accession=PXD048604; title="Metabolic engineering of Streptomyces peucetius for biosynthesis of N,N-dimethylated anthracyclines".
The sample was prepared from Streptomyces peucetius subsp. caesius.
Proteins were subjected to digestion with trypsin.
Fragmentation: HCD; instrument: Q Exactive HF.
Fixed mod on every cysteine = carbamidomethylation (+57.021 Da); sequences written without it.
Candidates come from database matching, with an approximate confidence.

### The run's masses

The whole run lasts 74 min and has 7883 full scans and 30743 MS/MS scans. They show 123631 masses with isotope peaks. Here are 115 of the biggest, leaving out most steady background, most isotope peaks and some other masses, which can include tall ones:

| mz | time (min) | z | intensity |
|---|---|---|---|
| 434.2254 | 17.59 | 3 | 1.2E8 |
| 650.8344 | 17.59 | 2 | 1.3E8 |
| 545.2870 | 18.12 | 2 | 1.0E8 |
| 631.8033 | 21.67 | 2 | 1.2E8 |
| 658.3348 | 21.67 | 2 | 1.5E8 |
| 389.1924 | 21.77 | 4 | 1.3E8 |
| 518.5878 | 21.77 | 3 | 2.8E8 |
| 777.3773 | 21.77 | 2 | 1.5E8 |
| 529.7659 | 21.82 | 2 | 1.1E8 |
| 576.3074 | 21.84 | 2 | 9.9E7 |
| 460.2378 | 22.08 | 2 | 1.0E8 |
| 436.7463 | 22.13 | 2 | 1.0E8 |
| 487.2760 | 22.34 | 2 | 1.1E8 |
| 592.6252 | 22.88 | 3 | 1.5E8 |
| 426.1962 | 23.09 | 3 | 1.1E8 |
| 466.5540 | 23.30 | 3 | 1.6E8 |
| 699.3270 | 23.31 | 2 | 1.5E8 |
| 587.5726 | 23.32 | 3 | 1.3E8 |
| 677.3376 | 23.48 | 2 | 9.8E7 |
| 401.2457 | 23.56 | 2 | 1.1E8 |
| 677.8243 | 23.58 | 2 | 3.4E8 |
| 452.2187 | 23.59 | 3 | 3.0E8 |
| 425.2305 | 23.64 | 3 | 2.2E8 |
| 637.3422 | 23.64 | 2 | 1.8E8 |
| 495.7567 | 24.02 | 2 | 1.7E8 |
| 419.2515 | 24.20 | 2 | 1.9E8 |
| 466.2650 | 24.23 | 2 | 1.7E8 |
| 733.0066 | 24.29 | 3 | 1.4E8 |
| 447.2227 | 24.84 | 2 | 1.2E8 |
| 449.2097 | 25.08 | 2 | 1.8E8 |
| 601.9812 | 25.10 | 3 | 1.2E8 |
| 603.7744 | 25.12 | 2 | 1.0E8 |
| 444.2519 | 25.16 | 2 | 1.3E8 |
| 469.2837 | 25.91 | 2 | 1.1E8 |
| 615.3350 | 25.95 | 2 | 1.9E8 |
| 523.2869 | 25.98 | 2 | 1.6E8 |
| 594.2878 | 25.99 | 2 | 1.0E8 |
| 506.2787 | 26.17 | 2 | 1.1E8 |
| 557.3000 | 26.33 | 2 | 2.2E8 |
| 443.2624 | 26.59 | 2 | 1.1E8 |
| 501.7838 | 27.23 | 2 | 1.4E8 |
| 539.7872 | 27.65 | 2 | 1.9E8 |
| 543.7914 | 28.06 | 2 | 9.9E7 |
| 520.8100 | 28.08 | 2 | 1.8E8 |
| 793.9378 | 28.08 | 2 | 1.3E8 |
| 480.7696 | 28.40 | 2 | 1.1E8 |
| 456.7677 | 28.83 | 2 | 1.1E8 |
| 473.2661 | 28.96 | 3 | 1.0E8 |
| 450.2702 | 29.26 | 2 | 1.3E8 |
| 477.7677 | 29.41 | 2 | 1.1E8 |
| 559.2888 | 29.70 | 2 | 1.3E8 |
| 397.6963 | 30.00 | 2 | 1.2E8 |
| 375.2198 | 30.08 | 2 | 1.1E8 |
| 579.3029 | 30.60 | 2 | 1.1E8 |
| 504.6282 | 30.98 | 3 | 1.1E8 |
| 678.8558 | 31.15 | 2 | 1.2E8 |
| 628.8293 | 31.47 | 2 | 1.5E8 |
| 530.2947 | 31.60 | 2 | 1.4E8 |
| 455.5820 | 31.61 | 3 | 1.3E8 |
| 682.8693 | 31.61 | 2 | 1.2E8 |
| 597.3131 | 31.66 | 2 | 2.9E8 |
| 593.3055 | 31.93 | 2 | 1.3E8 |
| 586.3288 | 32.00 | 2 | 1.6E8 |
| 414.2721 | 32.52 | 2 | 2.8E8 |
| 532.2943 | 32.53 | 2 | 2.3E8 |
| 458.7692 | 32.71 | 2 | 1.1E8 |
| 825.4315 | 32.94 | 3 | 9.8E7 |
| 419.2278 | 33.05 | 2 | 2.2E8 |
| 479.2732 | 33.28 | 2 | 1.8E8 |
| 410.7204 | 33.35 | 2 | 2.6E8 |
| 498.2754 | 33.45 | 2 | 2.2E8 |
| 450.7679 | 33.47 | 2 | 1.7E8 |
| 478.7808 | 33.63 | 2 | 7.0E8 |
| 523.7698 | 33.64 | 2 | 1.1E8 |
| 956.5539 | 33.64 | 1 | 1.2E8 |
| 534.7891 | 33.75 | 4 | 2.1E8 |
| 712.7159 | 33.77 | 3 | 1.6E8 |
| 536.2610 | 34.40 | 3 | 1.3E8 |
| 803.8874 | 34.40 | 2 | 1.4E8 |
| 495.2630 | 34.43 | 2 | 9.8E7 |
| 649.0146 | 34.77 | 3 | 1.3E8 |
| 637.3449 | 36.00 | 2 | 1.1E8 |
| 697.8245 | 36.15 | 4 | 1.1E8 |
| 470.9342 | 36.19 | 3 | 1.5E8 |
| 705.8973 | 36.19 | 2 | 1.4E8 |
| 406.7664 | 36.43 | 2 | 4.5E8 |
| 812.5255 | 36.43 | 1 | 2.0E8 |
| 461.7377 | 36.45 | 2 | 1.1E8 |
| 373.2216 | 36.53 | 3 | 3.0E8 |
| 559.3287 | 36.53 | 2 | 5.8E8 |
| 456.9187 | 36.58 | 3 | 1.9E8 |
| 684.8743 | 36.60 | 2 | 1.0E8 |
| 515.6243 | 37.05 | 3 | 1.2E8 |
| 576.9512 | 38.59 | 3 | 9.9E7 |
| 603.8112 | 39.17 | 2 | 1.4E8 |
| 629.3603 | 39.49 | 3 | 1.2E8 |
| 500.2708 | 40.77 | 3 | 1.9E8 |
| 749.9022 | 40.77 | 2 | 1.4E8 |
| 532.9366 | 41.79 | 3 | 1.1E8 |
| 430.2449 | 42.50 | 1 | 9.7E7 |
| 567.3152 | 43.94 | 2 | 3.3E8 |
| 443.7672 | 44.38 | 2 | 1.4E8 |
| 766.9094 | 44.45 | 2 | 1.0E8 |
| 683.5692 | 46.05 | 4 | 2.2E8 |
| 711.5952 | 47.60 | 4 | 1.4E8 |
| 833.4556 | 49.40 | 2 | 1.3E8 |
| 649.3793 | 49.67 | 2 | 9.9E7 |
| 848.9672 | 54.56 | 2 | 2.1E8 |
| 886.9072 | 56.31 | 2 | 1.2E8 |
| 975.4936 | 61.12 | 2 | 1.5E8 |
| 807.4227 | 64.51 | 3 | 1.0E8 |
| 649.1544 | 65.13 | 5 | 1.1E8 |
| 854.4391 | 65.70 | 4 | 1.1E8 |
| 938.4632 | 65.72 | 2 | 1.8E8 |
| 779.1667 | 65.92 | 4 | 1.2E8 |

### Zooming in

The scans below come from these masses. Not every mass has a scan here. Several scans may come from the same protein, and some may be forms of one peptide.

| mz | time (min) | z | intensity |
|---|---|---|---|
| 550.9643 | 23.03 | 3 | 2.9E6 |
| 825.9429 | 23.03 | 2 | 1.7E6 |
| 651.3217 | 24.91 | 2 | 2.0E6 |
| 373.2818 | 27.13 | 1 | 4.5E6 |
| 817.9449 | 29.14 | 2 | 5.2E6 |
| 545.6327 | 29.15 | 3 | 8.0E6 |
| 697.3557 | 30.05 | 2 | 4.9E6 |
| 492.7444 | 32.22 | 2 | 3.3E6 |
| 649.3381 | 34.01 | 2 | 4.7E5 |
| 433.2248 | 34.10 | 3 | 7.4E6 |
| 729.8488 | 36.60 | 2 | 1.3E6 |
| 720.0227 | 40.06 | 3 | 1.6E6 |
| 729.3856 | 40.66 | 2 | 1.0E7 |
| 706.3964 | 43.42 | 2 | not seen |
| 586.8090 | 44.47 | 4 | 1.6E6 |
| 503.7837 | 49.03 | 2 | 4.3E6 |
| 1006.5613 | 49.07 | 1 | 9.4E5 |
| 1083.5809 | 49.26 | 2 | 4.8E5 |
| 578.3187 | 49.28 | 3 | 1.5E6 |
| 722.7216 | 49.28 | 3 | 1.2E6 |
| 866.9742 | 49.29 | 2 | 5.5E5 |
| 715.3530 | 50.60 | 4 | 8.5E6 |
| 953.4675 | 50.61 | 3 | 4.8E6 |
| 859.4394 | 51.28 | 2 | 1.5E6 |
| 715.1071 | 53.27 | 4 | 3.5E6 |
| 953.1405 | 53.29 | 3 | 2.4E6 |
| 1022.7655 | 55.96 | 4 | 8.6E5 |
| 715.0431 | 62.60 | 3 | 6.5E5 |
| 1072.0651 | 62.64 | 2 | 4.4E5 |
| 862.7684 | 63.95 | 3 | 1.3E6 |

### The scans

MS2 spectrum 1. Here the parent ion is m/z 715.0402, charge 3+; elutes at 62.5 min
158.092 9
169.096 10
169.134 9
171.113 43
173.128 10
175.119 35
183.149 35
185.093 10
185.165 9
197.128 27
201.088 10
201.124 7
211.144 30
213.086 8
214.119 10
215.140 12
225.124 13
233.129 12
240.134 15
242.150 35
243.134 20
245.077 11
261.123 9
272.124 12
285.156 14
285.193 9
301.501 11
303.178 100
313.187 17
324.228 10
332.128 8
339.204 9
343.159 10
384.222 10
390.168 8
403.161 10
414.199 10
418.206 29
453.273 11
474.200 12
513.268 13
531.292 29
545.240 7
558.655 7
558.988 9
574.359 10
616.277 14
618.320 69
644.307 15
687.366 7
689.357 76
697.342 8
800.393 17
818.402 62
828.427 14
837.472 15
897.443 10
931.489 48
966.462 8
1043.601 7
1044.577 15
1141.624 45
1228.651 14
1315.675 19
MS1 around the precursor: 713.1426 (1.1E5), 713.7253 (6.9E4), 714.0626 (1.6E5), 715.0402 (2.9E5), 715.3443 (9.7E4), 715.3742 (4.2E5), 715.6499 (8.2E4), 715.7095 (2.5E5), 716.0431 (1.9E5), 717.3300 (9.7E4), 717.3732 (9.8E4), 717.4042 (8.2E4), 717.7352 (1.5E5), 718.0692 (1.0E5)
Fragment matches: 175.119: y1 +R, 303.178: y3 +GA, 418.206: y4 +D, 531.292: y5 +I, 618.320: y6 +S, 689.357: y7 +A, 818.402: y8 +E, 931.489: y9 +L, 1044.577: y10 +L, 1141.624: y11 +P, 1228.651: y12 +S, 1315.675: y13 +S, 171.113: b2 +AV, 242.150: b3 +A, 313.187: b4 +A, 384.222: b5 +A, 513.268: b6 +E, 644.307: b7 +M, 828.427: b9 +AI, 158.092: y1-NH3, 800.393: y8-H2O, 697.342: b8-H2O, 897.443: b10-H2O, 285.193: a4, 173.128: internal-IS-CO, 183.149: internal-PL-CO, 185.093: internal-SP, 201.088: internal-AE, 201.124: internal-IS, 211.144: internal-PL, 214.119: internal-AAA, 215.140: internal-LE-CO, 225.124: internal-LE-H2O, 243.134: internal-LE, 272.124: internal-AAE, 324.228: internal-PLL, 332.128: internal-AEM, 343.159: internal-AAAE, 453.273: internal-PLLE
Peptide: AVAAAEMAISSPLLEASIDGAR
Probability: 99%
Competing matches: nothing close

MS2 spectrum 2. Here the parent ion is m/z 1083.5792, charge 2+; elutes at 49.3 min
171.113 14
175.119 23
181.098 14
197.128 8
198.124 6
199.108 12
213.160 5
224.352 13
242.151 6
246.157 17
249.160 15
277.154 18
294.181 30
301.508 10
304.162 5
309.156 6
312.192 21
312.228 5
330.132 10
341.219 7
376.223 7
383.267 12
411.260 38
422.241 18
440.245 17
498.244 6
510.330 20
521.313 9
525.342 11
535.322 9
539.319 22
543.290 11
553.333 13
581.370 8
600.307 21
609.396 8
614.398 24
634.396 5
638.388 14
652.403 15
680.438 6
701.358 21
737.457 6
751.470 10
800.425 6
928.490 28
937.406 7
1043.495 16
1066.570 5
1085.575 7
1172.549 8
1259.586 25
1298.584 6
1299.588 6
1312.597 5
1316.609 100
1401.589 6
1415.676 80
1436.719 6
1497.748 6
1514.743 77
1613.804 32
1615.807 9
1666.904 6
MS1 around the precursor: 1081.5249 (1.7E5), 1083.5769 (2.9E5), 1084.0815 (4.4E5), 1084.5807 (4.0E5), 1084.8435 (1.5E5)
Fragment matches: 175.119: y1 +R, 246.157: y2 +A, 543.290: y5 +PAE, 600.307: y6 +G, 701.358: y7 +T, 800.425: y8 +V, 928.490: y9 +Q, 1043.495: y10 +D, 1172.549: y11 +E, 1259.586: y12 +S, 1316.609: y13 +G, 1415.676: y14 +V, 1514.743: y15 +V, 1613.804: y16 +V, 171.113: b2 +IG, 242.151: b3 +A, 440.245: b5 +PT, 553.333: b6 +L, 652.403: b7 +V, 751.470: b8 +V, 1298.584: y13-H2O, 1299.588: y13-NH3, 422.241: b5-H2O, 535.322: b6-H2O, 634.396: b7-H2O, 525.342: a6, 181.098: internal-PT-H2O, 199.108: internal-PT, 213.160: internal-LV, 294.181: internal-PTL-H2O, 312.192: internal-PTL, 312.228: internal-LVV, 411.260: internal-PTLV, 510.330: internal-PTLVV, 609.396: internal-PTLVVV
Peptide: IGAPTLVVVGSEDQVTGPAEAR
Probability: 99%
Competing matches: nothing close

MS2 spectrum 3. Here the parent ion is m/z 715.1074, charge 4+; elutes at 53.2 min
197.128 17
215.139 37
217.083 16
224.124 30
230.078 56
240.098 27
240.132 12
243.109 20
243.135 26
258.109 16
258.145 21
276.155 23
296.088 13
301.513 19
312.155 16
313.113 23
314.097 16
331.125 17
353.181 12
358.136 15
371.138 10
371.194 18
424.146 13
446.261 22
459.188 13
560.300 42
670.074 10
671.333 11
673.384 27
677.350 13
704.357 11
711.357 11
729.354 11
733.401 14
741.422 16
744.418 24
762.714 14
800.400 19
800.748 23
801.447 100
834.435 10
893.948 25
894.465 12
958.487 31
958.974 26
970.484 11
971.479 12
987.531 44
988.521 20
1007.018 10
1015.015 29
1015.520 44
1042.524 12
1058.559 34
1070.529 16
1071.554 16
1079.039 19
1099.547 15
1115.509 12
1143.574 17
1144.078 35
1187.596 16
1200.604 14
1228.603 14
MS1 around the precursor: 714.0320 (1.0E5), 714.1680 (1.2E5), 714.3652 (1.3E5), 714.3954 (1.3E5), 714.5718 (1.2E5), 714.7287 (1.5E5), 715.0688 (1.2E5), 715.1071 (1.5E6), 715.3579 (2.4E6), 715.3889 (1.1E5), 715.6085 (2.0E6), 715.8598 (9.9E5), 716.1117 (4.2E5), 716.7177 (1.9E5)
Fragment matches: 276.155: y2 +EK, 446.261: y4 +GL, 560.300: y5 +N, 673.384: y6 +I, 744.418: y7 +A, 801.447: y8 +G, 987.531: y9 +W, 1058.559: y10 +A, 1187.596: y11 +E, 893.948: y16++, 958.487: y17++ +E, 1015.015: y18++ +L, 1079.039: y19++ +Q, 1143.574: y20++ +E, 762.714: y20+++, 800.400: y21+++ +L, 243.109: b3 +GAN, 358.136: b4 +D, 459.188: b5 +T, 258.145: y2-H2O, 970.484: y9-NH3, 1070.529: y19-NH3++, 197.128: internal-TL-H2O, 215.139: internal-TL, 217.083: internal-DT, 230.078: internal-ND, 240.098: internal-EQ-H2O, 243.135: internal-LE, 258.109: internal-EQ, 313.113: internal-NDT-H2O, 331.125: internal-NDT, 353.181: internal-LEQ-H2O, 371.194: internal-LEQ, 1015.520: y18++ iso1, 1144.078: y20++ iso1
Peptide: GANDTLEQLEEARDKEAWGAINGLEK
Probability: 99%
Competing matches: nothing close

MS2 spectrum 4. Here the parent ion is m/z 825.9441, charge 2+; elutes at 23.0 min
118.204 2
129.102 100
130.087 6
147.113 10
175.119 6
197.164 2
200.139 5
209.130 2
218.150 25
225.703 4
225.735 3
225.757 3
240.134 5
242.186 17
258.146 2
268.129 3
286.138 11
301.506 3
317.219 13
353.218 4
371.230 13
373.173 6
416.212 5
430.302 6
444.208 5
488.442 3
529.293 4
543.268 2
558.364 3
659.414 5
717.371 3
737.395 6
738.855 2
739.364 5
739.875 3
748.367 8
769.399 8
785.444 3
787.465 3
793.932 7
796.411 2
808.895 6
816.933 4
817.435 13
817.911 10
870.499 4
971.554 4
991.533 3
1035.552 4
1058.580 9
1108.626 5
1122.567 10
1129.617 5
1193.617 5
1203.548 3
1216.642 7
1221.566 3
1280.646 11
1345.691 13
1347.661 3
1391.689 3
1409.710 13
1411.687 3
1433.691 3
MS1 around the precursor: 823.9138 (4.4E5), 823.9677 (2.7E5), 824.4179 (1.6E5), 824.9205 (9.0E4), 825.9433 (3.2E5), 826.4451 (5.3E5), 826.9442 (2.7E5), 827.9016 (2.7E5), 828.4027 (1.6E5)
Fragment matches: 147.113: y1 +K, 218.150: y2 +A, 317.219: y3 +V, 430.302: y4 +L, 558.364: y5 +Q, 659.414: y6 +T, 787.465: y7 +Q, 1035.552: y9 +TM[+15.9949], 1122.567: y10 +S, 1193.617: y11 +A, 1280.646: y12 +S, 1409.710: y13 +E, 769.399: y14++ +K, 242.186: b2 +IK, 371.230: b3 +E, 529.293: b5 +SA, 717.371: b7 +ST, 1221.566: b11, 129.102: y1-H2O, 130.087: y1-NH3, 200.139: y2-H2O, 870.499: y8-CH4SO, 971.554: y9-CH4SO, 1058.580: y10-CH4SO, 1129.617: y11-CH4SO, 1345.691: y13-CH4SO, 1391.689: y13-H2O, 737.395: y14-CH4SO++, 353.218: b3-H2O, 1203.548: b11-H2O, 816.933: precursor-H2O++, 817.435: precursor-NH3++, 240.134: internal-KE-H2O, 258.146: internal-KE, 416.212: internal-KESA
Peptide: IKESASTM[+15.9949]QTQLVAK
Probability: 99%
Competing matches: nothing close

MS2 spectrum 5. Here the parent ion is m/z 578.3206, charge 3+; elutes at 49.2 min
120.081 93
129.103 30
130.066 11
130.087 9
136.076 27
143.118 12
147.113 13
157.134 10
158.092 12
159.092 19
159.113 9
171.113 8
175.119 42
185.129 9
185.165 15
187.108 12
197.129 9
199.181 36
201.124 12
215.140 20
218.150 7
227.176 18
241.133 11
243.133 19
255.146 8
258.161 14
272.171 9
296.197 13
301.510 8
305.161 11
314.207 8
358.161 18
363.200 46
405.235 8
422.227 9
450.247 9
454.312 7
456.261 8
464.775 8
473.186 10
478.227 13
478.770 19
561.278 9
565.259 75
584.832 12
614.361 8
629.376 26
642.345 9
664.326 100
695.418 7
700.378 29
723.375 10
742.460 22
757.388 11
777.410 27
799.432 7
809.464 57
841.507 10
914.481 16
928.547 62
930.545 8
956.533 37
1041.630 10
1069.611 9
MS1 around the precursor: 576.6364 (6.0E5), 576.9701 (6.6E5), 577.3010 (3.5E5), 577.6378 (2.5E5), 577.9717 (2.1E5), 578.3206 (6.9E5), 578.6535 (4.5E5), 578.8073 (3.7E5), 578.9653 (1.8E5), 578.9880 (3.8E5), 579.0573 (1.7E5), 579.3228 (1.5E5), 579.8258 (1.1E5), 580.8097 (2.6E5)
Fragment matches: 175.119: y1 +R, 363.200: y3 +ST, 478.227: y4 +D, 565.259: y5 +S, 664.326: y6 +V, 777.410: y7 +L, 185.129: b2 +AL, 454.312: b4 +RL, 695.418: b7 +PSG, 809.464: b8 +N, 405.235: b8++, 956.533: b9 +F, 478.770: b9++, 1069.611: b10 +L, 158.092: y1-NH3, 157.134: a2, 159.113: internal-VS-CO, 187.108: internal-VS, 120.081: imm F
Peptide: ALRLPSGNFLVSDSTR
Probability: 99%
Competing matches: nothing close

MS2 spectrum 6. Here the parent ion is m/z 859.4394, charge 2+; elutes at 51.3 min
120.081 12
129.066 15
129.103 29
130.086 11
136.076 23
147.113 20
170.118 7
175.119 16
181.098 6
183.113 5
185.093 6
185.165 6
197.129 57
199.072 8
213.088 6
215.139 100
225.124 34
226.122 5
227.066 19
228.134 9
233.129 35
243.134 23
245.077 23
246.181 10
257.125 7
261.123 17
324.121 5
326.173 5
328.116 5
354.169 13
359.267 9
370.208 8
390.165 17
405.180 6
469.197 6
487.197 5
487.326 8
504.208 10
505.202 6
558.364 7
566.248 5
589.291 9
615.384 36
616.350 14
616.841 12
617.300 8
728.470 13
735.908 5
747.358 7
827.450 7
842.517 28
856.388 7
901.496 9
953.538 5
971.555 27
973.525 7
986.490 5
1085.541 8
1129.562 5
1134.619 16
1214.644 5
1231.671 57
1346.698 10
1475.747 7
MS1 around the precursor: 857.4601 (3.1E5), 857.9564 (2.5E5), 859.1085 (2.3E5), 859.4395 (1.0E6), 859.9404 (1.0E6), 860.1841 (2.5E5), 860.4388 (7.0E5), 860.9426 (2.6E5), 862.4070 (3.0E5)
Fragment matches: 147.113: y1 +K, 246.181: y2 +V, 359.267: y3 +L, 487.326: y4 +Q, 558.364: y5 +A, 615.384: y6 +G, 728.470: y7 +L, 842.517: y8 +N, 971.555: y9 +E, 1134.619: y10 +Y, 1231.671: y11 +P, 1346.698: y12 +D, 1475.747: y13 +E, 243.134: b2 +EI, 129.103: y1-H2O, 130.086: y1-NH3, 953.538: y9-H2O, 1214.644: y11-NH3, 225.124: b2-H2O, 354.169: b3-H2O, 469.197: b4-H2O, 566.248: b5-H2O, 215.139: a2, 129.066: internal-GA, 185.093: internal-DP-CO, 213.088: internal-DP, 227.066: internal-ED-H2O, 228.134: internal-NL, 233.129: internal-PY-CO, 245.077: internal-ED, 257.125: internal-GAQ, 261.123: internal-PY, 370.208: internal-LGAQ, 390.165: internal-PYE, 504.208: internal-PYEN, 136.076: imm Y
Peptide: EIEDPYENLGAQLVK
Probability: 99%
Competing matches: nothing close

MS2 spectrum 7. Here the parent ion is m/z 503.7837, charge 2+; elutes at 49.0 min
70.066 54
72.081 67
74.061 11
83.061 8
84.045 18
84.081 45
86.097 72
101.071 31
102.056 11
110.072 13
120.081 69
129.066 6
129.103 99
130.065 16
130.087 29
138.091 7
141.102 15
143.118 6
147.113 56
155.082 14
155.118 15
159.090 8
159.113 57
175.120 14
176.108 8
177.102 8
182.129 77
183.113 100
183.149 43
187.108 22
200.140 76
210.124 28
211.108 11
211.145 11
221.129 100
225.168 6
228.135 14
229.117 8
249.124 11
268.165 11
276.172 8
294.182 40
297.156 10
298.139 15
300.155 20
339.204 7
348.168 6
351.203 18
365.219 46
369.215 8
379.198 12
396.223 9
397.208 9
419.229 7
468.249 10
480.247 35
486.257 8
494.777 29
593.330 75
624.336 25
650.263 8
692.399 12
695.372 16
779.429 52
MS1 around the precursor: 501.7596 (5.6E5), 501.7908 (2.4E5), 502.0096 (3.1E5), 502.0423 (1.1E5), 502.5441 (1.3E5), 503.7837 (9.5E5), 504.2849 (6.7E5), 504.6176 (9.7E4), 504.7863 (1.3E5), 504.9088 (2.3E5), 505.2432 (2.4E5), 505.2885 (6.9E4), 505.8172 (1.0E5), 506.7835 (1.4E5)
Fragment matches: 147.113: y1 +K, 294.182: y2 +F, 365.219: y3 +A, 480.247: y4 +D, 593.330: y5 +L, 692.399: y6 +V, 779.429: y7 +S, 228.135: b2 +QV, 129.103: y1-H2O, 130.087: y1-NH3, 276.172: y2-H2O, 210.124: b2-H2O, 211.108: b2-NH3, 297.156: b3-H2O, 298.139: b3-NH3, 396.223: b4-H2O, 397.208: b4-NH3, 624.336: b6-H2O, 695.372: b7-H2O, 101.071: a1, 200.140: a2, 494.777: precursor-H2O++, 159.113: internal-VS-CO, 187.108: internal-VS, 229.117: internal-LD, 300.155: internal-LDA, 72.081: imm V, 84.045: imm Q-NH3, 84.081: imm K-NH3, 86.097: imm L/I, 120.081: imm F
Peptide: QVSVLDAFK
Probability: 99%
Competing matches: nothing close

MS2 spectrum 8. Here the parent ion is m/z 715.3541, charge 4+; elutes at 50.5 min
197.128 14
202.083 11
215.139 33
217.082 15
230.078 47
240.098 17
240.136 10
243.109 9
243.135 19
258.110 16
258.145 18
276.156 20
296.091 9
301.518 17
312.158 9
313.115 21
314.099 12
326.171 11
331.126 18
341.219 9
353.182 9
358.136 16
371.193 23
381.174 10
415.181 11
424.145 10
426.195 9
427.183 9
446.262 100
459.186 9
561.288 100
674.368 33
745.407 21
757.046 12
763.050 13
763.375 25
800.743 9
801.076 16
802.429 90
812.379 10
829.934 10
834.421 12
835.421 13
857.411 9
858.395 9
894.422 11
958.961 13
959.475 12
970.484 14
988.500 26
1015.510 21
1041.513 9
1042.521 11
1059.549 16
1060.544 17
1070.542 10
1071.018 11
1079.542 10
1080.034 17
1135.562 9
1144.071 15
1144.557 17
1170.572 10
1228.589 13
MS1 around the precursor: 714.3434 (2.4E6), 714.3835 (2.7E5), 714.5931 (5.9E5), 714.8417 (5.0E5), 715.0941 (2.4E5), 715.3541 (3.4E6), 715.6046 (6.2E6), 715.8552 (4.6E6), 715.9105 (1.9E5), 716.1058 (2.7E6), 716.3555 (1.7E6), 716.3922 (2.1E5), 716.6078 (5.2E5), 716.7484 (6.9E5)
Compared with scan 3, the neutral mass is about 0.99 Da heavier. Shared peaks include that scan's b3, b4, b5, y2 and y4. Shifted by that mass: that scan's y5 to 561.288, y6 to 674.368, y7 to 745.407, y8 to 802.429, y9 to 988.500.
Fragment matches: 276.156: y2 +EK, 446.262: y4 +GL, 561.288: y5 +N[+0.9840], 674.368: y6 +I, 745.407: y7 +A, 802.429: y8 +G, 988.500: y9 +W, 1059.549: y10 +A, 829.934: y15++, 958.961: y17++ +EE, 1015.510: y18++ +L, 1079.542: y19++ +Q, 1144.071: y20++ +E, 763.050: y20+++, 800.743: y21+++ +L, 834.421: y22+++ +T, 243.109: b3 +GAN, 358.136: b4 +D, 459.186: b5 +T, 258.145: y2-H2O, 970.484: y9-H2O, 1042.521: y10-NH3, 1170.572: y11-H2O, 1070.542: y19-H2O++, 1071.018: y19-NH3++, 1135.562: y20-NH3++, 197.128: internal-TL-H2O, 202.083: internal-ND-CO, 215.139: internal-TL, 217.082: internal-DT, 230.078: internal-ND, 240.098: internal-EQ-H2O, 243.135: internal-LE, 258.110: internal-EQ, 313.115: internal-NDT-H2O, 331.126: internal-NDT, 353.182: internal-LEQ-H2O, 371.193: internal-LEQ, 415.181: internal-N[+0.9840]GLE, 801.076: y21+++ iso1, 1060.544: y10 iso1
Peptide: GANDTLEQLEEARDKEAWGAIN[+0.9840]GLEK
Probability: 99%
Competing matches: nothing close

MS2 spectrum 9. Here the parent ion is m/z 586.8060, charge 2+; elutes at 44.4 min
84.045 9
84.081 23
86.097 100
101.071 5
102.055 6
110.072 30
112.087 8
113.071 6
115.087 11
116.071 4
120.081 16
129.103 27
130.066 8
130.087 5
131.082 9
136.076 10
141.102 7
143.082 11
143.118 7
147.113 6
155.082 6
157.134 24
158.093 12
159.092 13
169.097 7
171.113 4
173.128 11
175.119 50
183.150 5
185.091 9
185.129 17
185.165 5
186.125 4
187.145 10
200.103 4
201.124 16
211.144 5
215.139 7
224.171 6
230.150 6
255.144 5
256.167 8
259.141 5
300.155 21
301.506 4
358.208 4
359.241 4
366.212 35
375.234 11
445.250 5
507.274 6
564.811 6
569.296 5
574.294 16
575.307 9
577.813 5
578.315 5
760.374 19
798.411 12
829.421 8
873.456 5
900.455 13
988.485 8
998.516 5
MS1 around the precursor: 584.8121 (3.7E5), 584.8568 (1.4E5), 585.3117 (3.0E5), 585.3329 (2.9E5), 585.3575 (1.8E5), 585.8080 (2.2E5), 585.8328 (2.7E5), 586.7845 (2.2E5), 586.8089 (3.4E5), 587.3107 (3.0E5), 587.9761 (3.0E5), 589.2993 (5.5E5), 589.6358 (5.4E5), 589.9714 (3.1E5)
Fragment matches: 175.119: y1 +R, 445.250: y4 +QAA, 574.294: y5 +E, 760.374: y6 +W, 873.456: y7 +L, 988.485: y8 +D, 185.129: b2 +LA, 300.155: b3 +D, 158.093: y1-NH3, 157.134: a2, 84.045: imm E-H2O, 86.097: imm L/I, 101.071: imm Q, 102.055: imm E, 112.087: imm R-NH3, 159.092: imm W
Peptide: LADLWEQAAR
Probability: 99%
Competing matches: nothing close

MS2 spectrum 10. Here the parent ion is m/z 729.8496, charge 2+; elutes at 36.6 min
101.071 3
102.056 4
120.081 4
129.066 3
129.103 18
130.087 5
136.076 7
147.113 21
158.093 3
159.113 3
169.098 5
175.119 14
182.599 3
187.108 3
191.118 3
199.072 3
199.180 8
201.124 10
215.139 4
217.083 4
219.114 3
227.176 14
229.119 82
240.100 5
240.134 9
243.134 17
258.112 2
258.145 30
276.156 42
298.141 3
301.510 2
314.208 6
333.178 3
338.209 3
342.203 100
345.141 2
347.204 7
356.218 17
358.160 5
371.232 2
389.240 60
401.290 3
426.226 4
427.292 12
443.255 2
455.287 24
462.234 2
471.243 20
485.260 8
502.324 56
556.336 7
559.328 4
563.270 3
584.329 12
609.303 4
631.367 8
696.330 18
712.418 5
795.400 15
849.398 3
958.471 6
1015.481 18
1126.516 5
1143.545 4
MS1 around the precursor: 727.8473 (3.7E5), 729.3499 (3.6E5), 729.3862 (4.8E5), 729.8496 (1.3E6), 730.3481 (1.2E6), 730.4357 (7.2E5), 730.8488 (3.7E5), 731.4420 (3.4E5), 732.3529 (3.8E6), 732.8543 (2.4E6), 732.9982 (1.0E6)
Fragment matches: 175.119: y1 +R, 347.204: y3 +TA, 462.234: y4 +D, 609.303: y5 +F, 696.330: y6 +S, 795.400: y7 +V, 958.471: y8 +Y, 1015.481: y9 +G, 1143.545: y10 +Q, 187.108: b2 +VS, 158.093: y1-NH3, 1126.516: y10-NH3, 563.270: y10-H2O++, 169.098: b2-H2O, 298.141: b3-H2O, 159.113: a2, 101.071: imm Q, 102.056: imm E, 120.081: imm F, 136.076: imm Y
Peptide: VSEQGYVSFDTAR
Probability: 99%
Competing matches: nothing close

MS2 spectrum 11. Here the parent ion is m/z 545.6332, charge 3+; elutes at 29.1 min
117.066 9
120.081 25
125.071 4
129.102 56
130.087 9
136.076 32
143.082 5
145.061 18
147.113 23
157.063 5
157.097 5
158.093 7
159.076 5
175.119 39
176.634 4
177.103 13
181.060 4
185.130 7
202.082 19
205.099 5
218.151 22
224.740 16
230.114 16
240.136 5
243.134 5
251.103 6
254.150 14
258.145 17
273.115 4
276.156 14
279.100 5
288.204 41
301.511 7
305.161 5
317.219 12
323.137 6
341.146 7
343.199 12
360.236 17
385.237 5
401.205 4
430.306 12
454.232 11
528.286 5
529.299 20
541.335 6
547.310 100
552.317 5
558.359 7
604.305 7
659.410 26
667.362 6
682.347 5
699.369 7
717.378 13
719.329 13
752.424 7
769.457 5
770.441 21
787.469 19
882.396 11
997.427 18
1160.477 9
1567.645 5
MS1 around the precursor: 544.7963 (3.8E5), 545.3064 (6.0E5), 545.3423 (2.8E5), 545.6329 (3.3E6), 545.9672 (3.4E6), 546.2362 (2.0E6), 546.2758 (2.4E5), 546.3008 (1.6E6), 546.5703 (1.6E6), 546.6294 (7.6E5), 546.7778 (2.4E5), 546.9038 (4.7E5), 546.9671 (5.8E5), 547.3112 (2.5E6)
Compared with scan 4, the neutral mass is about 16.00 Da lighter. The peaks in common include that scan's b7, y1, y2, y3, y4, y5, y6 and y7.
Fragment matches: 147.113: y1 +K, 218.151: y2 +A, 317.219: y3 +V, 430.306: y4 +L, 558.359: y5 +Q, 659.410: y6 +T, 787.469: y7 +Q, 529.299: b5, 717.378: b7 +ST, 129.102: y1-H2O, 130.087: y1-NH3, 541.335: y5-NH3, 769.457: y7-H2O, 770.441: y7-NH3, 699.369: b7-H2O, 343.199: internal-TQL
Peptide: IKESASTMQTQLVAK
Probability: 99%
Competing matches: nothing close

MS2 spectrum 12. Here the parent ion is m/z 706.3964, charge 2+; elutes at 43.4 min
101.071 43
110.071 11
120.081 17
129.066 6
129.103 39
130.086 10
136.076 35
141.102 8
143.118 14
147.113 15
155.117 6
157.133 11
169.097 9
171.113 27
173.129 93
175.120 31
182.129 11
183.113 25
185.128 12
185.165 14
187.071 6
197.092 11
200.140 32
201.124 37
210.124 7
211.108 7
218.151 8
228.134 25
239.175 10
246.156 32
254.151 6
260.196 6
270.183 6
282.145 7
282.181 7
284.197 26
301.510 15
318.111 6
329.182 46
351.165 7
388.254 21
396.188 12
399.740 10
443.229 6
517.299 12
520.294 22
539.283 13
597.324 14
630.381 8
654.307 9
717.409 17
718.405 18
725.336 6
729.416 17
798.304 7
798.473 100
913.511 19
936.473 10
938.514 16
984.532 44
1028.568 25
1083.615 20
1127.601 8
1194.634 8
Fragment matches: no assignments
Peptide: none found

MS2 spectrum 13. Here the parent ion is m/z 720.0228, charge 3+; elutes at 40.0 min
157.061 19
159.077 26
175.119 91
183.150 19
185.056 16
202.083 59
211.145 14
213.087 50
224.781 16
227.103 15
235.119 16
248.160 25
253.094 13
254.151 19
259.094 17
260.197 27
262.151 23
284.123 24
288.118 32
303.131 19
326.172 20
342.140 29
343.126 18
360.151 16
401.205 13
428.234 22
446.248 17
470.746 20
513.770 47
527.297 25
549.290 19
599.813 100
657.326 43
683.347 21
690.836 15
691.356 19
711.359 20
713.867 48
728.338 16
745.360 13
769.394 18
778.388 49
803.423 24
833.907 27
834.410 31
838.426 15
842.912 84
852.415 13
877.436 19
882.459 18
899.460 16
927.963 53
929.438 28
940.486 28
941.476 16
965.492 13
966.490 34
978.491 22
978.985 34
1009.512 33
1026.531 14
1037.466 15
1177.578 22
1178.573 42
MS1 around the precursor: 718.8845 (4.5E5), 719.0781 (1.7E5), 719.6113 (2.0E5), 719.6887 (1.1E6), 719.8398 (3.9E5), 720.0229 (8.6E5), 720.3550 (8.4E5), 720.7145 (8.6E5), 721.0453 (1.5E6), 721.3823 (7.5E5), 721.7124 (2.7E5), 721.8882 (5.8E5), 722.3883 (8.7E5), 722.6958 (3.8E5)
Fragment matches: 175.119: y1 +R, 446.248: y3 +RD, 745.360: y6 +PSD, 1026.531: y9 +PLA, 513.770: y9++, 549.290: y10++ +A, 599.813: y11++ +T, 657.326: y12++ +D, 713.867: y13++ +I, 778.388: y14++ +E, 842.912: y15++ +E, 899.460: y16++ +I, 927.963: y17++ +G, 978.491: y18++ +T, 202.083: b2 +SN, 303.131: b3 +T, 360.151: b4 +G, 428.234: y3-H2O, 728.338: y6-NH3, 1009.512: y9-NH3, 769.394: y14-H2O++, 833.907: y15-H2O++, 185.056: b2-NH3, 342.140: b4-H2O, 343.126: b4-NH3, 159.077: internal-TG, 183.150: internal-PL-CO, 211.145: internal-PL, 259.094: internal-EE, 288.118: internal-DTA, 401.205: internal-TGIE, 834.410: y15-H2O++ iso1, 978.985: y18++ iso1
Peptide: SNTGIEEIDTAPLAPSDRDR at M+1
Probability: 99%
Competing matches: nothing close

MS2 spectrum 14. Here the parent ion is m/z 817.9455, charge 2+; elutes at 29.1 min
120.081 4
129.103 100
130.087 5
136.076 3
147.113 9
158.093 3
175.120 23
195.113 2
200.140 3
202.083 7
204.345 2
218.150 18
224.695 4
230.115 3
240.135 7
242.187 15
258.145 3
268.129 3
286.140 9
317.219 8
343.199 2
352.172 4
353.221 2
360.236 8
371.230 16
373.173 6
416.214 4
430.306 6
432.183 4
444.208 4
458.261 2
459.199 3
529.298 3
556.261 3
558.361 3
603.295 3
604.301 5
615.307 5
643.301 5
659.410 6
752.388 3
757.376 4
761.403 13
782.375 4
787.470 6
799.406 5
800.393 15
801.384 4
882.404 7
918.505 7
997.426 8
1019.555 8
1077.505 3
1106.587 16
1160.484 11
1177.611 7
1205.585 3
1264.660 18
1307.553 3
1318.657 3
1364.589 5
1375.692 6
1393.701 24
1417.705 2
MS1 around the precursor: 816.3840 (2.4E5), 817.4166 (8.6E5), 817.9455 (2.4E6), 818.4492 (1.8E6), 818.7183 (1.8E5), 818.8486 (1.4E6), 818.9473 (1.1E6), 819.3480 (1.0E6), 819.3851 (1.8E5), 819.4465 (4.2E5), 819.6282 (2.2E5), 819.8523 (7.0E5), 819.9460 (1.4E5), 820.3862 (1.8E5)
Same neutral mass as scan 11, in a different charge state and at about the same time. Shared peaks include scan 11's b5, y1, y2, y3, y4, y5, y6 and y7.
Fragment matches: 147.113: y1 +K, 218.150: y2 +A, 317.219: y3 +V, 430.306: y4 +L, 558.361: y5 +Q, 659.410: y6 +T, 787.470: y7 +Q, 918.505: y8 +M, 1019.555: y9 +T, 1106.587: y10 +S, 1264.660: y12 +SA, 1393.701: y13 +E, 761.403: y14++ +K, 242.187: b2 +IK, 371.230: b3 +E, 458.261: b4 +S, 529.298: b5 +A, 1205.585: b11, 603.295: b11++, 1318.657: b12 +L, 129.103: y1-H2O, 130.087: y1-NH3, 200.140: y2-H2O, 1375.692: y13-H2O, 353.221: b3-H2O, 230.115: internal-QT, 240.135: internal-KE-H2O, 258.145: internal-KE, 343.199: internal-TQL, 416.214: internal-KESA
Peptide: IKESASTMQTQLVAK
Probability: 99%
Competing matches: nothing close
Probably mixed in: SGGAGFYDYDEDGKR (2+), giving 175.120: y1, 202.083: b3, 360.236: y3, 604.301: y5, 997.426: y8, 1160.484: y9, 1307.553: y10

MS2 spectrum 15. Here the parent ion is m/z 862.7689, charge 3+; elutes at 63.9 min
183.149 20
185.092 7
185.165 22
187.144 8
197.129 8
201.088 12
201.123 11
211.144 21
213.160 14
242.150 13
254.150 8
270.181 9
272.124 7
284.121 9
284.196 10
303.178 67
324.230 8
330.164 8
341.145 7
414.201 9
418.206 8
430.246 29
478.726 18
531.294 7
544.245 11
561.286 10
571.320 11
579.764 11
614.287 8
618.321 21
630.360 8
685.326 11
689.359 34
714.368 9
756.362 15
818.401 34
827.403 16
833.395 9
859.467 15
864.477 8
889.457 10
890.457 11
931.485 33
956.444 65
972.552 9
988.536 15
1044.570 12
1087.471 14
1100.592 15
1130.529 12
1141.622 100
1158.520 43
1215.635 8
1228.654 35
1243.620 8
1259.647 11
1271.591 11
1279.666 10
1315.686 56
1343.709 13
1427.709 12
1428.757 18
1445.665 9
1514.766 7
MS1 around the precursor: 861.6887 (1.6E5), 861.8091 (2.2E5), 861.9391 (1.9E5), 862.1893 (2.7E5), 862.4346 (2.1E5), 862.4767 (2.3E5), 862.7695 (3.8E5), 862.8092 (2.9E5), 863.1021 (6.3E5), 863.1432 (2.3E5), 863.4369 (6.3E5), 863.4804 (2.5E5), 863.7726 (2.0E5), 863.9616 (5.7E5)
Against scan 1, this peptide measures about 443.19 Da heavier. Recurring here: scan 1's y6, y7, y8, y9, y10, y11, y12 and y13. Shifted by that mass: scan 1's b2 to 614.287 (b6 here), b3 to 685.326 (b7 here), b4 to 756.362 (b8 here), b5 to 827.403 (b9 here), b6 to 956.444 (b10 here).
Fragment matches: 303.178: y3 +GAR, 418.206: y4 +D, 531.294: y5 +I, 618.321: y6 +S, 689.359: y7 +A, 818.401: y8 +E, 931.485: y9 +L, 1044.570: y10 +L, 1141.622: y11 +P, 571.320: y11++, 1228.654: y12 +S, 1315.686: y13 +S, 1428.757: y14 +I, 614.287: b6, 685.326: b7 +A, 756.362: b8 +A, 827.403: b9 +A, 414.201: b9++, 956.444: b10 +E, 478.726: b10++, 544.245: b11++ +M, 1158.520: b12 +A, 579.764: b12++, 1445.665: b15 +ISS, 1130.529: a12, 183.149: internal-PL-CO, 185.092: internal-SP, 201.088: internal-AE, 201.123: internal-IS, 211.144: internal-PL, 242.150: internal-AVA, 272.124: internal-AAE, 324.230: internal-PLL
Peptide: GDDRAVAAAEMAISSPLLEASIDGAR
Probability: 99%
Competing matches: nothing close

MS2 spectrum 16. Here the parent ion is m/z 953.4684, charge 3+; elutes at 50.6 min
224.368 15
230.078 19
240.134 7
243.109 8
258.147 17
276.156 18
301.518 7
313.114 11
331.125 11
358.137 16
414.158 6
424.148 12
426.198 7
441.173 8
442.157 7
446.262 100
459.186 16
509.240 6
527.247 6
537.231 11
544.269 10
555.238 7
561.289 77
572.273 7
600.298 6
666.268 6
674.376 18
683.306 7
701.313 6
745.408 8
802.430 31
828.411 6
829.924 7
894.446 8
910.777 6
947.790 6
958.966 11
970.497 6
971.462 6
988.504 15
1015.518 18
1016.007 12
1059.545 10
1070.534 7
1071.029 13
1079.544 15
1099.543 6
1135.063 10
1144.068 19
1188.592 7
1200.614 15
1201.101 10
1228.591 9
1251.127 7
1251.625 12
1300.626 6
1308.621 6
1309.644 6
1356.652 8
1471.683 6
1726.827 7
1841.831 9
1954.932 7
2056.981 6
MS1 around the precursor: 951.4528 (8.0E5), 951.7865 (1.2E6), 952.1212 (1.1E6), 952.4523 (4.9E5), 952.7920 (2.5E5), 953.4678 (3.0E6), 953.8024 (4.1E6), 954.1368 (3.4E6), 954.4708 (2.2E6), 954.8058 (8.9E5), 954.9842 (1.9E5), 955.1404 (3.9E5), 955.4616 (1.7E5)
The same neutral mass as scan 8, in a different charge state and at about the same time. The peaks in common include scan 8's y8, y9, y10, y15++, y17++, y18++, y19++ and y20++.
Fragment matches: 276.156: y2 +EK, 446.262: y4 +GL, 561.289: y5 +N[+0.9840], 674.376: y6 +I, 745.408: y7 +A, 802.430: y8 +G, 988.504: y9 +W, 1059.545: y10 +A, 1188.592: y11 +E, 829.924: y15++, 894.446: y16++ +E, 958.966: y17++ +E, 1015.518: y18++ +L, 1079.544: y19++ +Q, 1144.068: y20++ +E, 1200.614: y21++ +L, 1251.127: y22++ +T, 1308.621: y23++ +D, 910.777: y24+++ +N, 243.109: b3 +GAN, 358.137: b4 +D, 459.186: b5 +T, 572.273: b6 +L, 701.313: b7 +E, 2056.981: b18, 1356.652: b25++, 258.147: y2-H2O, 544.269: y5-NH3, 970.497: y9-H2O, 1070.534: y19-H2O++, 1071.029: y19-NH3++, 1135.063: y20-H2O++, 441.173: b5-H2O, 442.157: b5-NH3, 555.238: b6-NH3, 683.306: b7-H2O, 947.790: precursor-NH3+++, 230.078: internal-ND, 313.114: internal-NDT-H2O, 331.125: internal-NDT, 1251.625: y22++ iso1
Peptide: GANDTLEQLEEARDKEAWGAIN[+0.9840]GLEK
Probability: 99%
Competing matches: nothing close

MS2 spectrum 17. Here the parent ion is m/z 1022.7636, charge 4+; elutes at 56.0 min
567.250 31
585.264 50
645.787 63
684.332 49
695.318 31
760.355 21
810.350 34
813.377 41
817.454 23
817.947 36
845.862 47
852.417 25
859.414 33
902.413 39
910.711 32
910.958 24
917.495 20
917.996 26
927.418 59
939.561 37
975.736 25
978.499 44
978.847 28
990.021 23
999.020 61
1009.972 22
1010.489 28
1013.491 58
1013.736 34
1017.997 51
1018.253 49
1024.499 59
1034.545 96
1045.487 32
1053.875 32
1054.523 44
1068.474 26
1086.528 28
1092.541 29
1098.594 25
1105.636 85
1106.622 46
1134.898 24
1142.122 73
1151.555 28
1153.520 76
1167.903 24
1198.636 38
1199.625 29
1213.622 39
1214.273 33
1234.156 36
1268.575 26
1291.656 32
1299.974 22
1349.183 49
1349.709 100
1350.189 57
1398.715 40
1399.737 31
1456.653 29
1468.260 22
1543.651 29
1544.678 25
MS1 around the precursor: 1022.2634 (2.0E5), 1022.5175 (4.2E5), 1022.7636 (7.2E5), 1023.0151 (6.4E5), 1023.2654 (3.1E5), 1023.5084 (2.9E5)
Fragment matches: 1105.636: y10, 817.454: y15++, 917.495: y17++ +AE, 999.020: y18++ +Y, 1034.545: y19++ +A, 1098.594: y20++ +K, 1142.122: y21++ +S, 1198.636: y22++ +L, 1234.156: y23++ +A, 1291.656: y24++ +D, 1349.183: y25++ +D, 1398.715: y26++ +V, 978.499: y27+++ +H, 1053.875: y29+++ +PE, 1134.898: y31+++ +EN, 1167.903: y32+++ +V, 1213.622: y33+++ +H, 1299.974: y36+++ +TGT, 585.264: b6, 684.332: b7 +V, 813.377: b8 +E, 927.418: b9 +N, 1153.520: b11 +PE, 645.787: b12++ +H, 695.318: b13++ +V, 810.350: b15++ +DD, 845.862: b16++ +A, 902.413: b17++ +L, 1009.972: b19++ +SK, 1045.487: b20++ +A, 990.021: y18-H2O++, 567.250: b6-H2O, 1017.997: precursor-NH3++++, 917.996: y17++ iso1, 1018.253: precursor-NH3++++ iso1
Peptide: STTGTHVENPEHVDDALSKAYAESGRIDYVINTAGVLR at M+2
Probability: 99%
Competing matches: nothing close

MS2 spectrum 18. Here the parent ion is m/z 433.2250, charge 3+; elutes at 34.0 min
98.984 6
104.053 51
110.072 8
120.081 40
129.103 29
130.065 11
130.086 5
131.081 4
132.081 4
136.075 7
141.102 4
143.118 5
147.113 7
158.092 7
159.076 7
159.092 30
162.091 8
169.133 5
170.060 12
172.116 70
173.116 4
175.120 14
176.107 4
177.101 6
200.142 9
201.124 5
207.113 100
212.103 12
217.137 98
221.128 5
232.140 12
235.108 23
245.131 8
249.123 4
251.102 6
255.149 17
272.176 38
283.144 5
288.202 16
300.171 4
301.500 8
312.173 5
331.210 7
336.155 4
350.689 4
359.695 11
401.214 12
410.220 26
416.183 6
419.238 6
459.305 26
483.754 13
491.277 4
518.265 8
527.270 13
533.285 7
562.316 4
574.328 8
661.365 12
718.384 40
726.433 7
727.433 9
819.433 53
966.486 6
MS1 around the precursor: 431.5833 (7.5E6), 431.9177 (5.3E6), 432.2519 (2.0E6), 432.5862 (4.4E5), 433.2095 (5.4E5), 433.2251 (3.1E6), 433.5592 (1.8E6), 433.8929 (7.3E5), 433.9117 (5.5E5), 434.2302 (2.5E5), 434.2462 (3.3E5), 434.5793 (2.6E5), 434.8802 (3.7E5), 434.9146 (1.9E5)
Fragment matches: 175.120: y1 +R, 232.140: y2 +G, 331.210: y3 +V, 459.305: y4 +K, 574.328: y5 +D, 661.365: y6 +S, 718.384: y7 +G, 359.695: y7++, 819.433: y8 +T, 410.220: y8++, 483.754: y9++ +F, 527.270: y10++ +S, 245.131: b2 +MI, 158.092: y1-NH3, 350.689: y7-H2O++, 401.214: y8-H2O++, 518.265: y10-H2O++, 217.137: a2, 131.081: internal-TG-CO, 159.076: internal-TG, 201.124: internal-IS, 207.113: internal-SF-CO, 221.128: internal-FT-CO, 235.108: internal-SF, 249.123: internal-FT, 336.155: internal-SFT, 104.053: imm M, 120.081: imm F
Peptide: MISFTGSDKVGR
Probability: 99%
Competing matches: nothing close

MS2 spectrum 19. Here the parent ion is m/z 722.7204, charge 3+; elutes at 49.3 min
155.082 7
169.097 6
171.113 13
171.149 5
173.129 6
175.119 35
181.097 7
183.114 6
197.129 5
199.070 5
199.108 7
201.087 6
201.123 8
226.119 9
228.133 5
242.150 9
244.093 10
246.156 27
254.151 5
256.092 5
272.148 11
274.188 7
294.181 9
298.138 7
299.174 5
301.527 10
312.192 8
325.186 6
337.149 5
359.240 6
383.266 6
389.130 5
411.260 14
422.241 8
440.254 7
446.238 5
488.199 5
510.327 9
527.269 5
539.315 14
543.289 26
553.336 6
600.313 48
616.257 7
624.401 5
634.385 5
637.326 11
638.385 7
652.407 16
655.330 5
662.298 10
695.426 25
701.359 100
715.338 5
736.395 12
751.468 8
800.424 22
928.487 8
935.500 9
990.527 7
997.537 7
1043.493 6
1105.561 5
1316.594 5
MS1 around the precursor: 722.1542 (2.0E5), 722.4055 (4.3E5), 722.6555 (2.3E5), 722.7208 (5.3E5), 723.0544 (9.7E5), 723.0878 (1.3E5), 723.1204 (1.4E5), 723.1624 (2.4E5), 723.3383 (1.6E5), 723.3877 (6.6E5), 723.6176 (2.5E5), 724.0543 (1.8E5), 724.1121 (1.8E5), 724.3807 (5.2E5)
Same neutral mass as scan 2, at another charge and at about the same time. Shared peaks include scan 2's y1, y2, y5, y6, y7, y8, y9 and y13.
Fragment matches: 175.119: y1 +R, 246.156: y2 +A, 446.238: y4 +AE, 543.289: y5 +P, 272.148: y5++, 600.313: y6 +G, 701.359: y7 +T, 800.424: y8 +V, 928.487: y9 +Q, 1316.594: y13, 171.113: b2 +IG, 242.150: b3 +A, 440.254: b5 +PT, 553.336: b6 +L, 652.407: b7 +V, 751.468: b8 +V, 422.241: b5-H2O, 634.385: b7-H2O, 155.082: internal-GP, 169.097: internal-AP, 173.129: internal-VT-CO, 181.097: internal-PT-H2O, 183.114: internal-VT-H2O, 199.108: internal-PT, 201.087: internal-AE, 201.123: internal-VT, 226.119: internal-GAP, 228.133: internal-QV, 244.093: internal-DQ, 294.181: internal-PTL-H2O, 298.138: internal-PAE, 312.192: internal-PTL, 389.130: internal-GSED, 411.260: internal-PTLV, 510.327: internal-PTLVV
Peptide: IGAPTLVVVGSEDQVTGPAEAR
Probability: 99%
Competing matches: nothing close

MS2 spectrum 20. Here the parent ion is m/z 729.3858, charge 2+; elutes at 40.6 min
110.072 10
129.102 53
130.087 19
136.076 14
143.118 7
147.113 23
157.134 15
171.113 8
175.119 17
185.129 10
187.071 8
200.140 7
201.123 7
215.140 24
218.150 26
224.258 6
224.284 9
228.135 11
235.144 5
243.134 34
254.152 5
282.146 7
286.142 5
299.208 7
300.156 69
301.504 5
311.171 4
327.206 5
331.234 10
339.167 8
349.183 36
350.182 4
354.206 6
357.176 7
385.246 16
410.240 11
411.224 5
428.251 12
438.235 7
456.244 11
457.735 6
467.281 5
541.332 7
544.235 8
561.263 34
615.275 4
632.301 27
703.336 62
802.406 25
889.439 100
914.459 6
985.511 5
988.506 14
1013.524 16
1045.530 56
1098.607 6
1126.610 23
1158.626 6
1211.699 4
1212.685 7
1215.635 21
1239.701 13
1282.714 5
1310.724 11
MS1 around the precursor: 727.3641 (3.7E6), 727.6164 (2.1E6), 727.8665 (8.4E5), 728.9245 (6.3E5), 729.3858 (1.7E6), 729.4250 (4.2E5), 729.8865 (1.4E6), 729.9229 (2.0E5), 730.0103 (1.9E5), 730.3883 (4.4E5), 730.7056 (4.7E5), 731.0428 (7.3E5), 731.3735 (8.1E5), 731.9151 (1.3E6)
Fragment matches: 175.119: y1 +R, 349.183: y3 +SS, 561.263: y5 +PD, 632.301: y6 +A, 703.336: y7 +A, 802.406: y8 +V, 889.439: y9 +S, 988.506: y10 +V, 1045.530: y11 +G, 1215.635: y13 +GL, 243.134: b2 +IE, 300.156: b3 +G, 544.235: y5-NH3, 615.275: y6-NH3, 282.146: b3-H2O, 215.140: a2, 143.118: internal-GL-CO, 171.113: internal-GL, 187.071: internal-EG, 228.135: internal-GLG, 327.206: internal-GLGV, 357.176: internal-EGLG
Peptide: IEGLGVSVAAPDSSR
Probability: 99%
Competing matches: nothing close

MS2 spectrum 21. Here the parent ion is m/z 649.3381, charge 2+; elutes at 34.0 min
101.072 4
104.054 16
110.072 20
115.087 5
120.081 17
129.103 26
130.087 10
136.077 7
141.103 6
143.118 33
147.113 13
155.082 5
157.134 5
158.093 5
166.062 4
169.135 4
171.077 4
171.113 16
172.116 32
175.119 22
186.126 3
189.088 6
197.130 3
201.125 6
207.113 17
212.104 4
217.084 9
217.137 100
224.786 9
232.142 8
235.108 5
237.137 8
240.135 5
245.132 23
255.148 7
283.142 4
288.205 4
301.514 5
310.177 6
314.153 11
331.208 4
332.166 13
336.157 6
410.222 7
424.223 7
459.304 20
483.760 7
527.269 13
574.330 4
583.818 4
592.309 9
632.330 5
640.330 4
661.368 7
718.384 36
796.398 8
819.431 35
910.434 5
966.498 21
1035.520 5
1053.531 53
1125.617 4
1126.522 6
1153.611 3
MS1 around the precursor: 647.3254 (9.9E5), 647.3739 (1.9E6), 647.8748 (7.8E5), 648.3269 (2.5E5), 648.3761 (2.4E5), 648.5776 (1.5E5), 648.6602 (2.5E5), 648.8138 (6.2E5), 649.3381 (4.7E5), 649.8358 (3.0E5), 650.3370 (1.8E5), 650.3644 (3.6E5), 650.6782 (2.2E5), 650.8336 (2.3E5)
The same neutral mass as scan 18, in a different charge state and at about the same time. Recurring here: that scan's y4, y5, y6, y7, y8, y8++, y9++ and y10++.
Fragment matches: 175.119: y1 +R, 232.142: y2 +G, 331.208: y3 +V, 459.304: y4 +K, 574.330: y5 +D, 661.368: y6 +S, 718.384: y7 +G, 819.431: y8 +T, 410.222: y8++, 966.498: y9 +F, 483.760: y9++, 1053.531: y10 +S, 527.269: y10++, 583.818: y11++ +I, 245.132: b2 +MI, 332.166: b3 +S, 158.093: y1-NH3, 1035.520: y10-H2O, 314.153: b3-H2O, 217.137: a2, 640.330: precursor-H2O++, 201.125: internal-IS, 207.113: internal-SF-CO, 235.108: internal-SF, 336.157: internal-SFT, 104.054: imm M, 120.081: imm F
Peptide: MISFTGSDKVGR
Probability: 90%
Competing matches: nothing close

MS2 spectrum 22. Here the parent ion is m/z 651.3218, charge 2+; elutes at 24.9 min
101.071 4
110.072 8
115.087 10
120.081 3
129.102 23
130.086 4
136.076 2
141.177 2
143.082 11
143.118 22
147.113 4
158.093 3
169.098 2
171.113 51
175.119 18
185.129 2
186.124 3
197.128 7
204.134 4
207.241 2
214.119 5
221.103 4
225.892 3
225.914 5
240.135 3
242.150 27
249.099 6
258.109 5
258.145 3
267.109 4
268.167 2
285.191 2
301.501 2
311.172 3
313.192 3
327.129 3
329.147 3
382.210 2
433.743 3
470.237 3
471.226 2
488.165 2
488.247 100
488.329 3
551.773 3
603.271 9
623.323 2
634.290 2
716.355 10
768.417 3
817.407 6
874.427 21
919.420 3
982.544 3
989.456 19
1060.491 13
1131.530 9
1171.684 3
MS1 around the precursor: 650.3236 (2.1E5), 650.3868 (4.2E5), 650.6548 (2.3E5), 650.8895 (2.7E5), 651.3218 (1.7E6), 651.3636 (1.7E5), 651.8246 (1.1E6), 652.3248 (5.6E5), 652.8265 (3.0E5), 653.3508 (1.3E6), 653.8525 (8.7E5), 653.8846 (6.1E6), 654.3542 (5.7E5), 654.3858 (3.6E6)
Fragment matches: 175.119: y1 +R, 488.247: y4 +PSE, 603.271: y5 +D, 716.355: y6 +I, 817.407: y7 +T, 874.427: y8 +G, 989.456: y9 +D, 1060.491: y10 +A, 1131.530: y11 +A, 171.113: b2 +VA, 242.150: b3 +A, 158.093: y1-NH3, 470.237: y4-H2O, 143.118: a2, 115.087: internal-AA-CO, 143.082: internal-AA, 214.119: internal-AAA, 258.109: internal-AAD, 329.147: internal-AAAD
Peptide: VAAADGTIDPSER
Probability: 99%
Competing matches: nothing close

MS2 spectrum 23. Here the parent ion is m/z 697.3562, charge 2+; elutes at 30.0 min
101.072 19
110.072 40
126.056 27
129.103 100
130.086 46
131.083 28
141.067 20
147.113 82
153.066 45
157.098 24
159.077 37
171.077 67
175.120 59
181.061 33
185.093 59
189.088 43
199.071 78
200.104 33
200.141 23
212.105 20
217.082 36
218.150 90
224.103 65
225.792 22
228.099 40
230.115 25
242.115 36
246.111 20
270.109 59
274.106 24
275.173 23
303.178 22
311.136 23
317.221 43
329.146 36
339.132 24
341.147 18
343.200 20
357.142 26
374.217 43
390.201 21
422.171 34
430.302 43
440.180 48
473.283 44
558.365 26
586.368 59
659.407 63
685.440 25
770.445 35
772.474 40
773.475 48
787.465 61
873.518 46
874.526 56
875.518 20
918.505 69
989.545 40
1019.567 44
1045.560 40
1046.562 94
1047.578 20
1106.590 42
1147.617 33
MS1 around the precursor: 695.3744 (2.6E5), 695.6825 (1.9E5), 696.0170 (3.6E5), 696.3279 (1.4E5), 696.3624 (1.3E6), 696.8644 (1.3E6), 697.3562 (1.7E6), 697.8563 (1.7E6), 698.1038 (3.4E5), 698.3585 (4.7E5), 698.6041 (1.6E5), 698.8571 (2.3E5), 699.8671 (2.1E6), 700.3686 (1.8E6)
Against scan 14, the neutral mass is about 241.18 Da lighter. The peaks in common include scan 14's y3, y4, y5, y6, y7, y8, y9 and y10. Shifted by that mass: that scan's b4 to 217.082 (b2 here).
Fragment matches: 147.113: y1 +K, 218.150: y2 +A, 317.221: y3 +V, 430.302: y4 +L, 558.365: y5 +Q, 659.407: y6 +T, 787.465: y7 +Q, 918.505: y8 +M, 1019.567: y9 +T, 1106.590: y10 +S, 217.082: b2 +ES, 129.103: y1-H2O, 130.086: y1-NH3, 200.141: y2-H2O, 770.445: y7-NH3, 199.071: b2-H2O, 270.109: b3-H2O, 357.142: b4-H2O, 189.088: a2, 228.099: internal-SAS-H2O, 246.111: internal-SAS, 343.200: internal-TQL, 101.072: imm Q
Peptide: ESASTMQTQLVAK
Probability: 99%
Competing matches: nothing close

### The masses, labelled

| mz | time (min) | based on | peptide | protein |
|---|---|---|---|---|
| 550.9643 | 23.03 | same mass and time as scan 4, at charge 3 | IKESASTM[+15.9949]QTQLVAK | Tellurite resistance TerB family protein (A0ABY6I864) |
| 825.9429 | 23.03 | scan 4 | IKESASTM[+15.9949]QTQLVAK | Tellurite resistance TerB family protein (A0ABY6I864) |
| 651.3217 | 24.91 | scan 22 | VAAADGTIDPSER | Tellurite resistance TerB family protein (A0ABY6I864) |
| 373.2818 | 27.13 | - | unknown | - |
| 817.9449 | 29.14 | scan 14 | IKESASTMQTQLVAK | Tellurite resistance TerB family protein (A0ABY6I864) |
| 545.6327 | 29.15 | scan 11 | IKESASTMQTQLVAK | Tellurite resistance TerB family protein (A0ABY6I864) |
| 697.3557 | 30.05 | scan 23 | ESASTMQTQLVAK | Tellurite resistance TerB family protein (A0ABY6I864) |
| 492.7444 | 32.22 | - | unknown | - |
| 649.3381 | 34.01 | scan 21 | MISFTGSDKVGR | - |
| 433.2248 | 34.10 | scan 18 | MISFTGSDKVGR | - |
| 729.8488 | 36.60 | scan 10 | VSEQGYVSFDTAR | - |
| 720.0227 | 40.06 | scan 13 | SNTGIEEIDTAPLAPSDRDR at M+1 | - |
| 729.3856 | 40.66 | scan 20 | IEGLGVSVAAPDSSR | FAD-binding oxidoreductase (A0ABY6IBH9) |
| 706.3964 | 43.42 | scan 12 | unknown | - |
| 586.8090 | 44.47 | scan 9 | LADLWEQAAR | - |
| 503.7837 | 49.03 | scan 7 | QVSVLDAFK | ftsZ |
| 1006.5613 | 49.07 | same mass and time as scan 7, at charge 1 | QVSVLDAFK | ftsZ |
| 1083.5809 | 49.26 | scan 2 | IGAPTLVVVGSEDQVTGPAEAR | - |
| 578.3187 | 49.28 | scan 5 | ALRLPSGNFLVSDSTR | Redoxin domain-containing protein (A0ABY6I928) |
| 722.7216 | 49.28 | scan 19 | IGAPTLVVVGSEDQVTGPAEAR | - |
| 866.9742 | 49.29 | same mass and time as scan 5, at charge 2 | ALRLPSGNFLVSDSTR | Redoxin domain-containing protein (A0ABY6I928) |
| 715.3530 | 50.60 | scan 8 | GANDTLEQLEEARDKEAWGAIN[+0.9840]GLEK | - |
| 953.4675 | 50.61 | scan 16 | GANDTLEQLEEARDKEAWGAIN[+0.9840]GLEK | - |
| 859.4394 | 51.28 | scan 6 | EIEDPYENLGAQLVK | - |
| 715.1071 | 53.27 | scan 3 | GANDTLEQLEEARDKEAWGAINGLEK | - |
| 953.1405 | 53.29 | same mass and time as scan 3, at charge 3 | GANDTLEQLEEARDKEAWGAINGLEK | - |
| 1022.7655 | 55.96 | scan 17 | STTGTHVENPEHVDDALSKAYAESGRIDYVINTAGVLR at M+2 | - |
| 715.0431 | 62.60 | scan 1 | AVAAAEMAISSPLLEASIDGAR | ftsZ |
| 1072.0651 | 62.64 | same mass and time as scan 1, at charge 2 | AVAAAEMAISSPLLEASIDGAR | ftsZ |
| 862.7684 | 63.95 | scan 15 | GDDRAVAAAEMAISSPLLEASIDGAR | ftsZ |

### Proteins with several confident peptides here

- Scans 1, 7 and 15: 3 peptides of Cell division protein FtsZ (ftsZ, A0ABY6I3R2). These scans cover residues 173-181 and 230-255 of its 404 residues.
- Scans 4, 11, 14, 22 and 23: 3 peptides of Tellurite resistance TerB family protein (OGH68_17955, A0ABY6I864). These scans cover residues 7-21 and 41-53 of its 151 residues.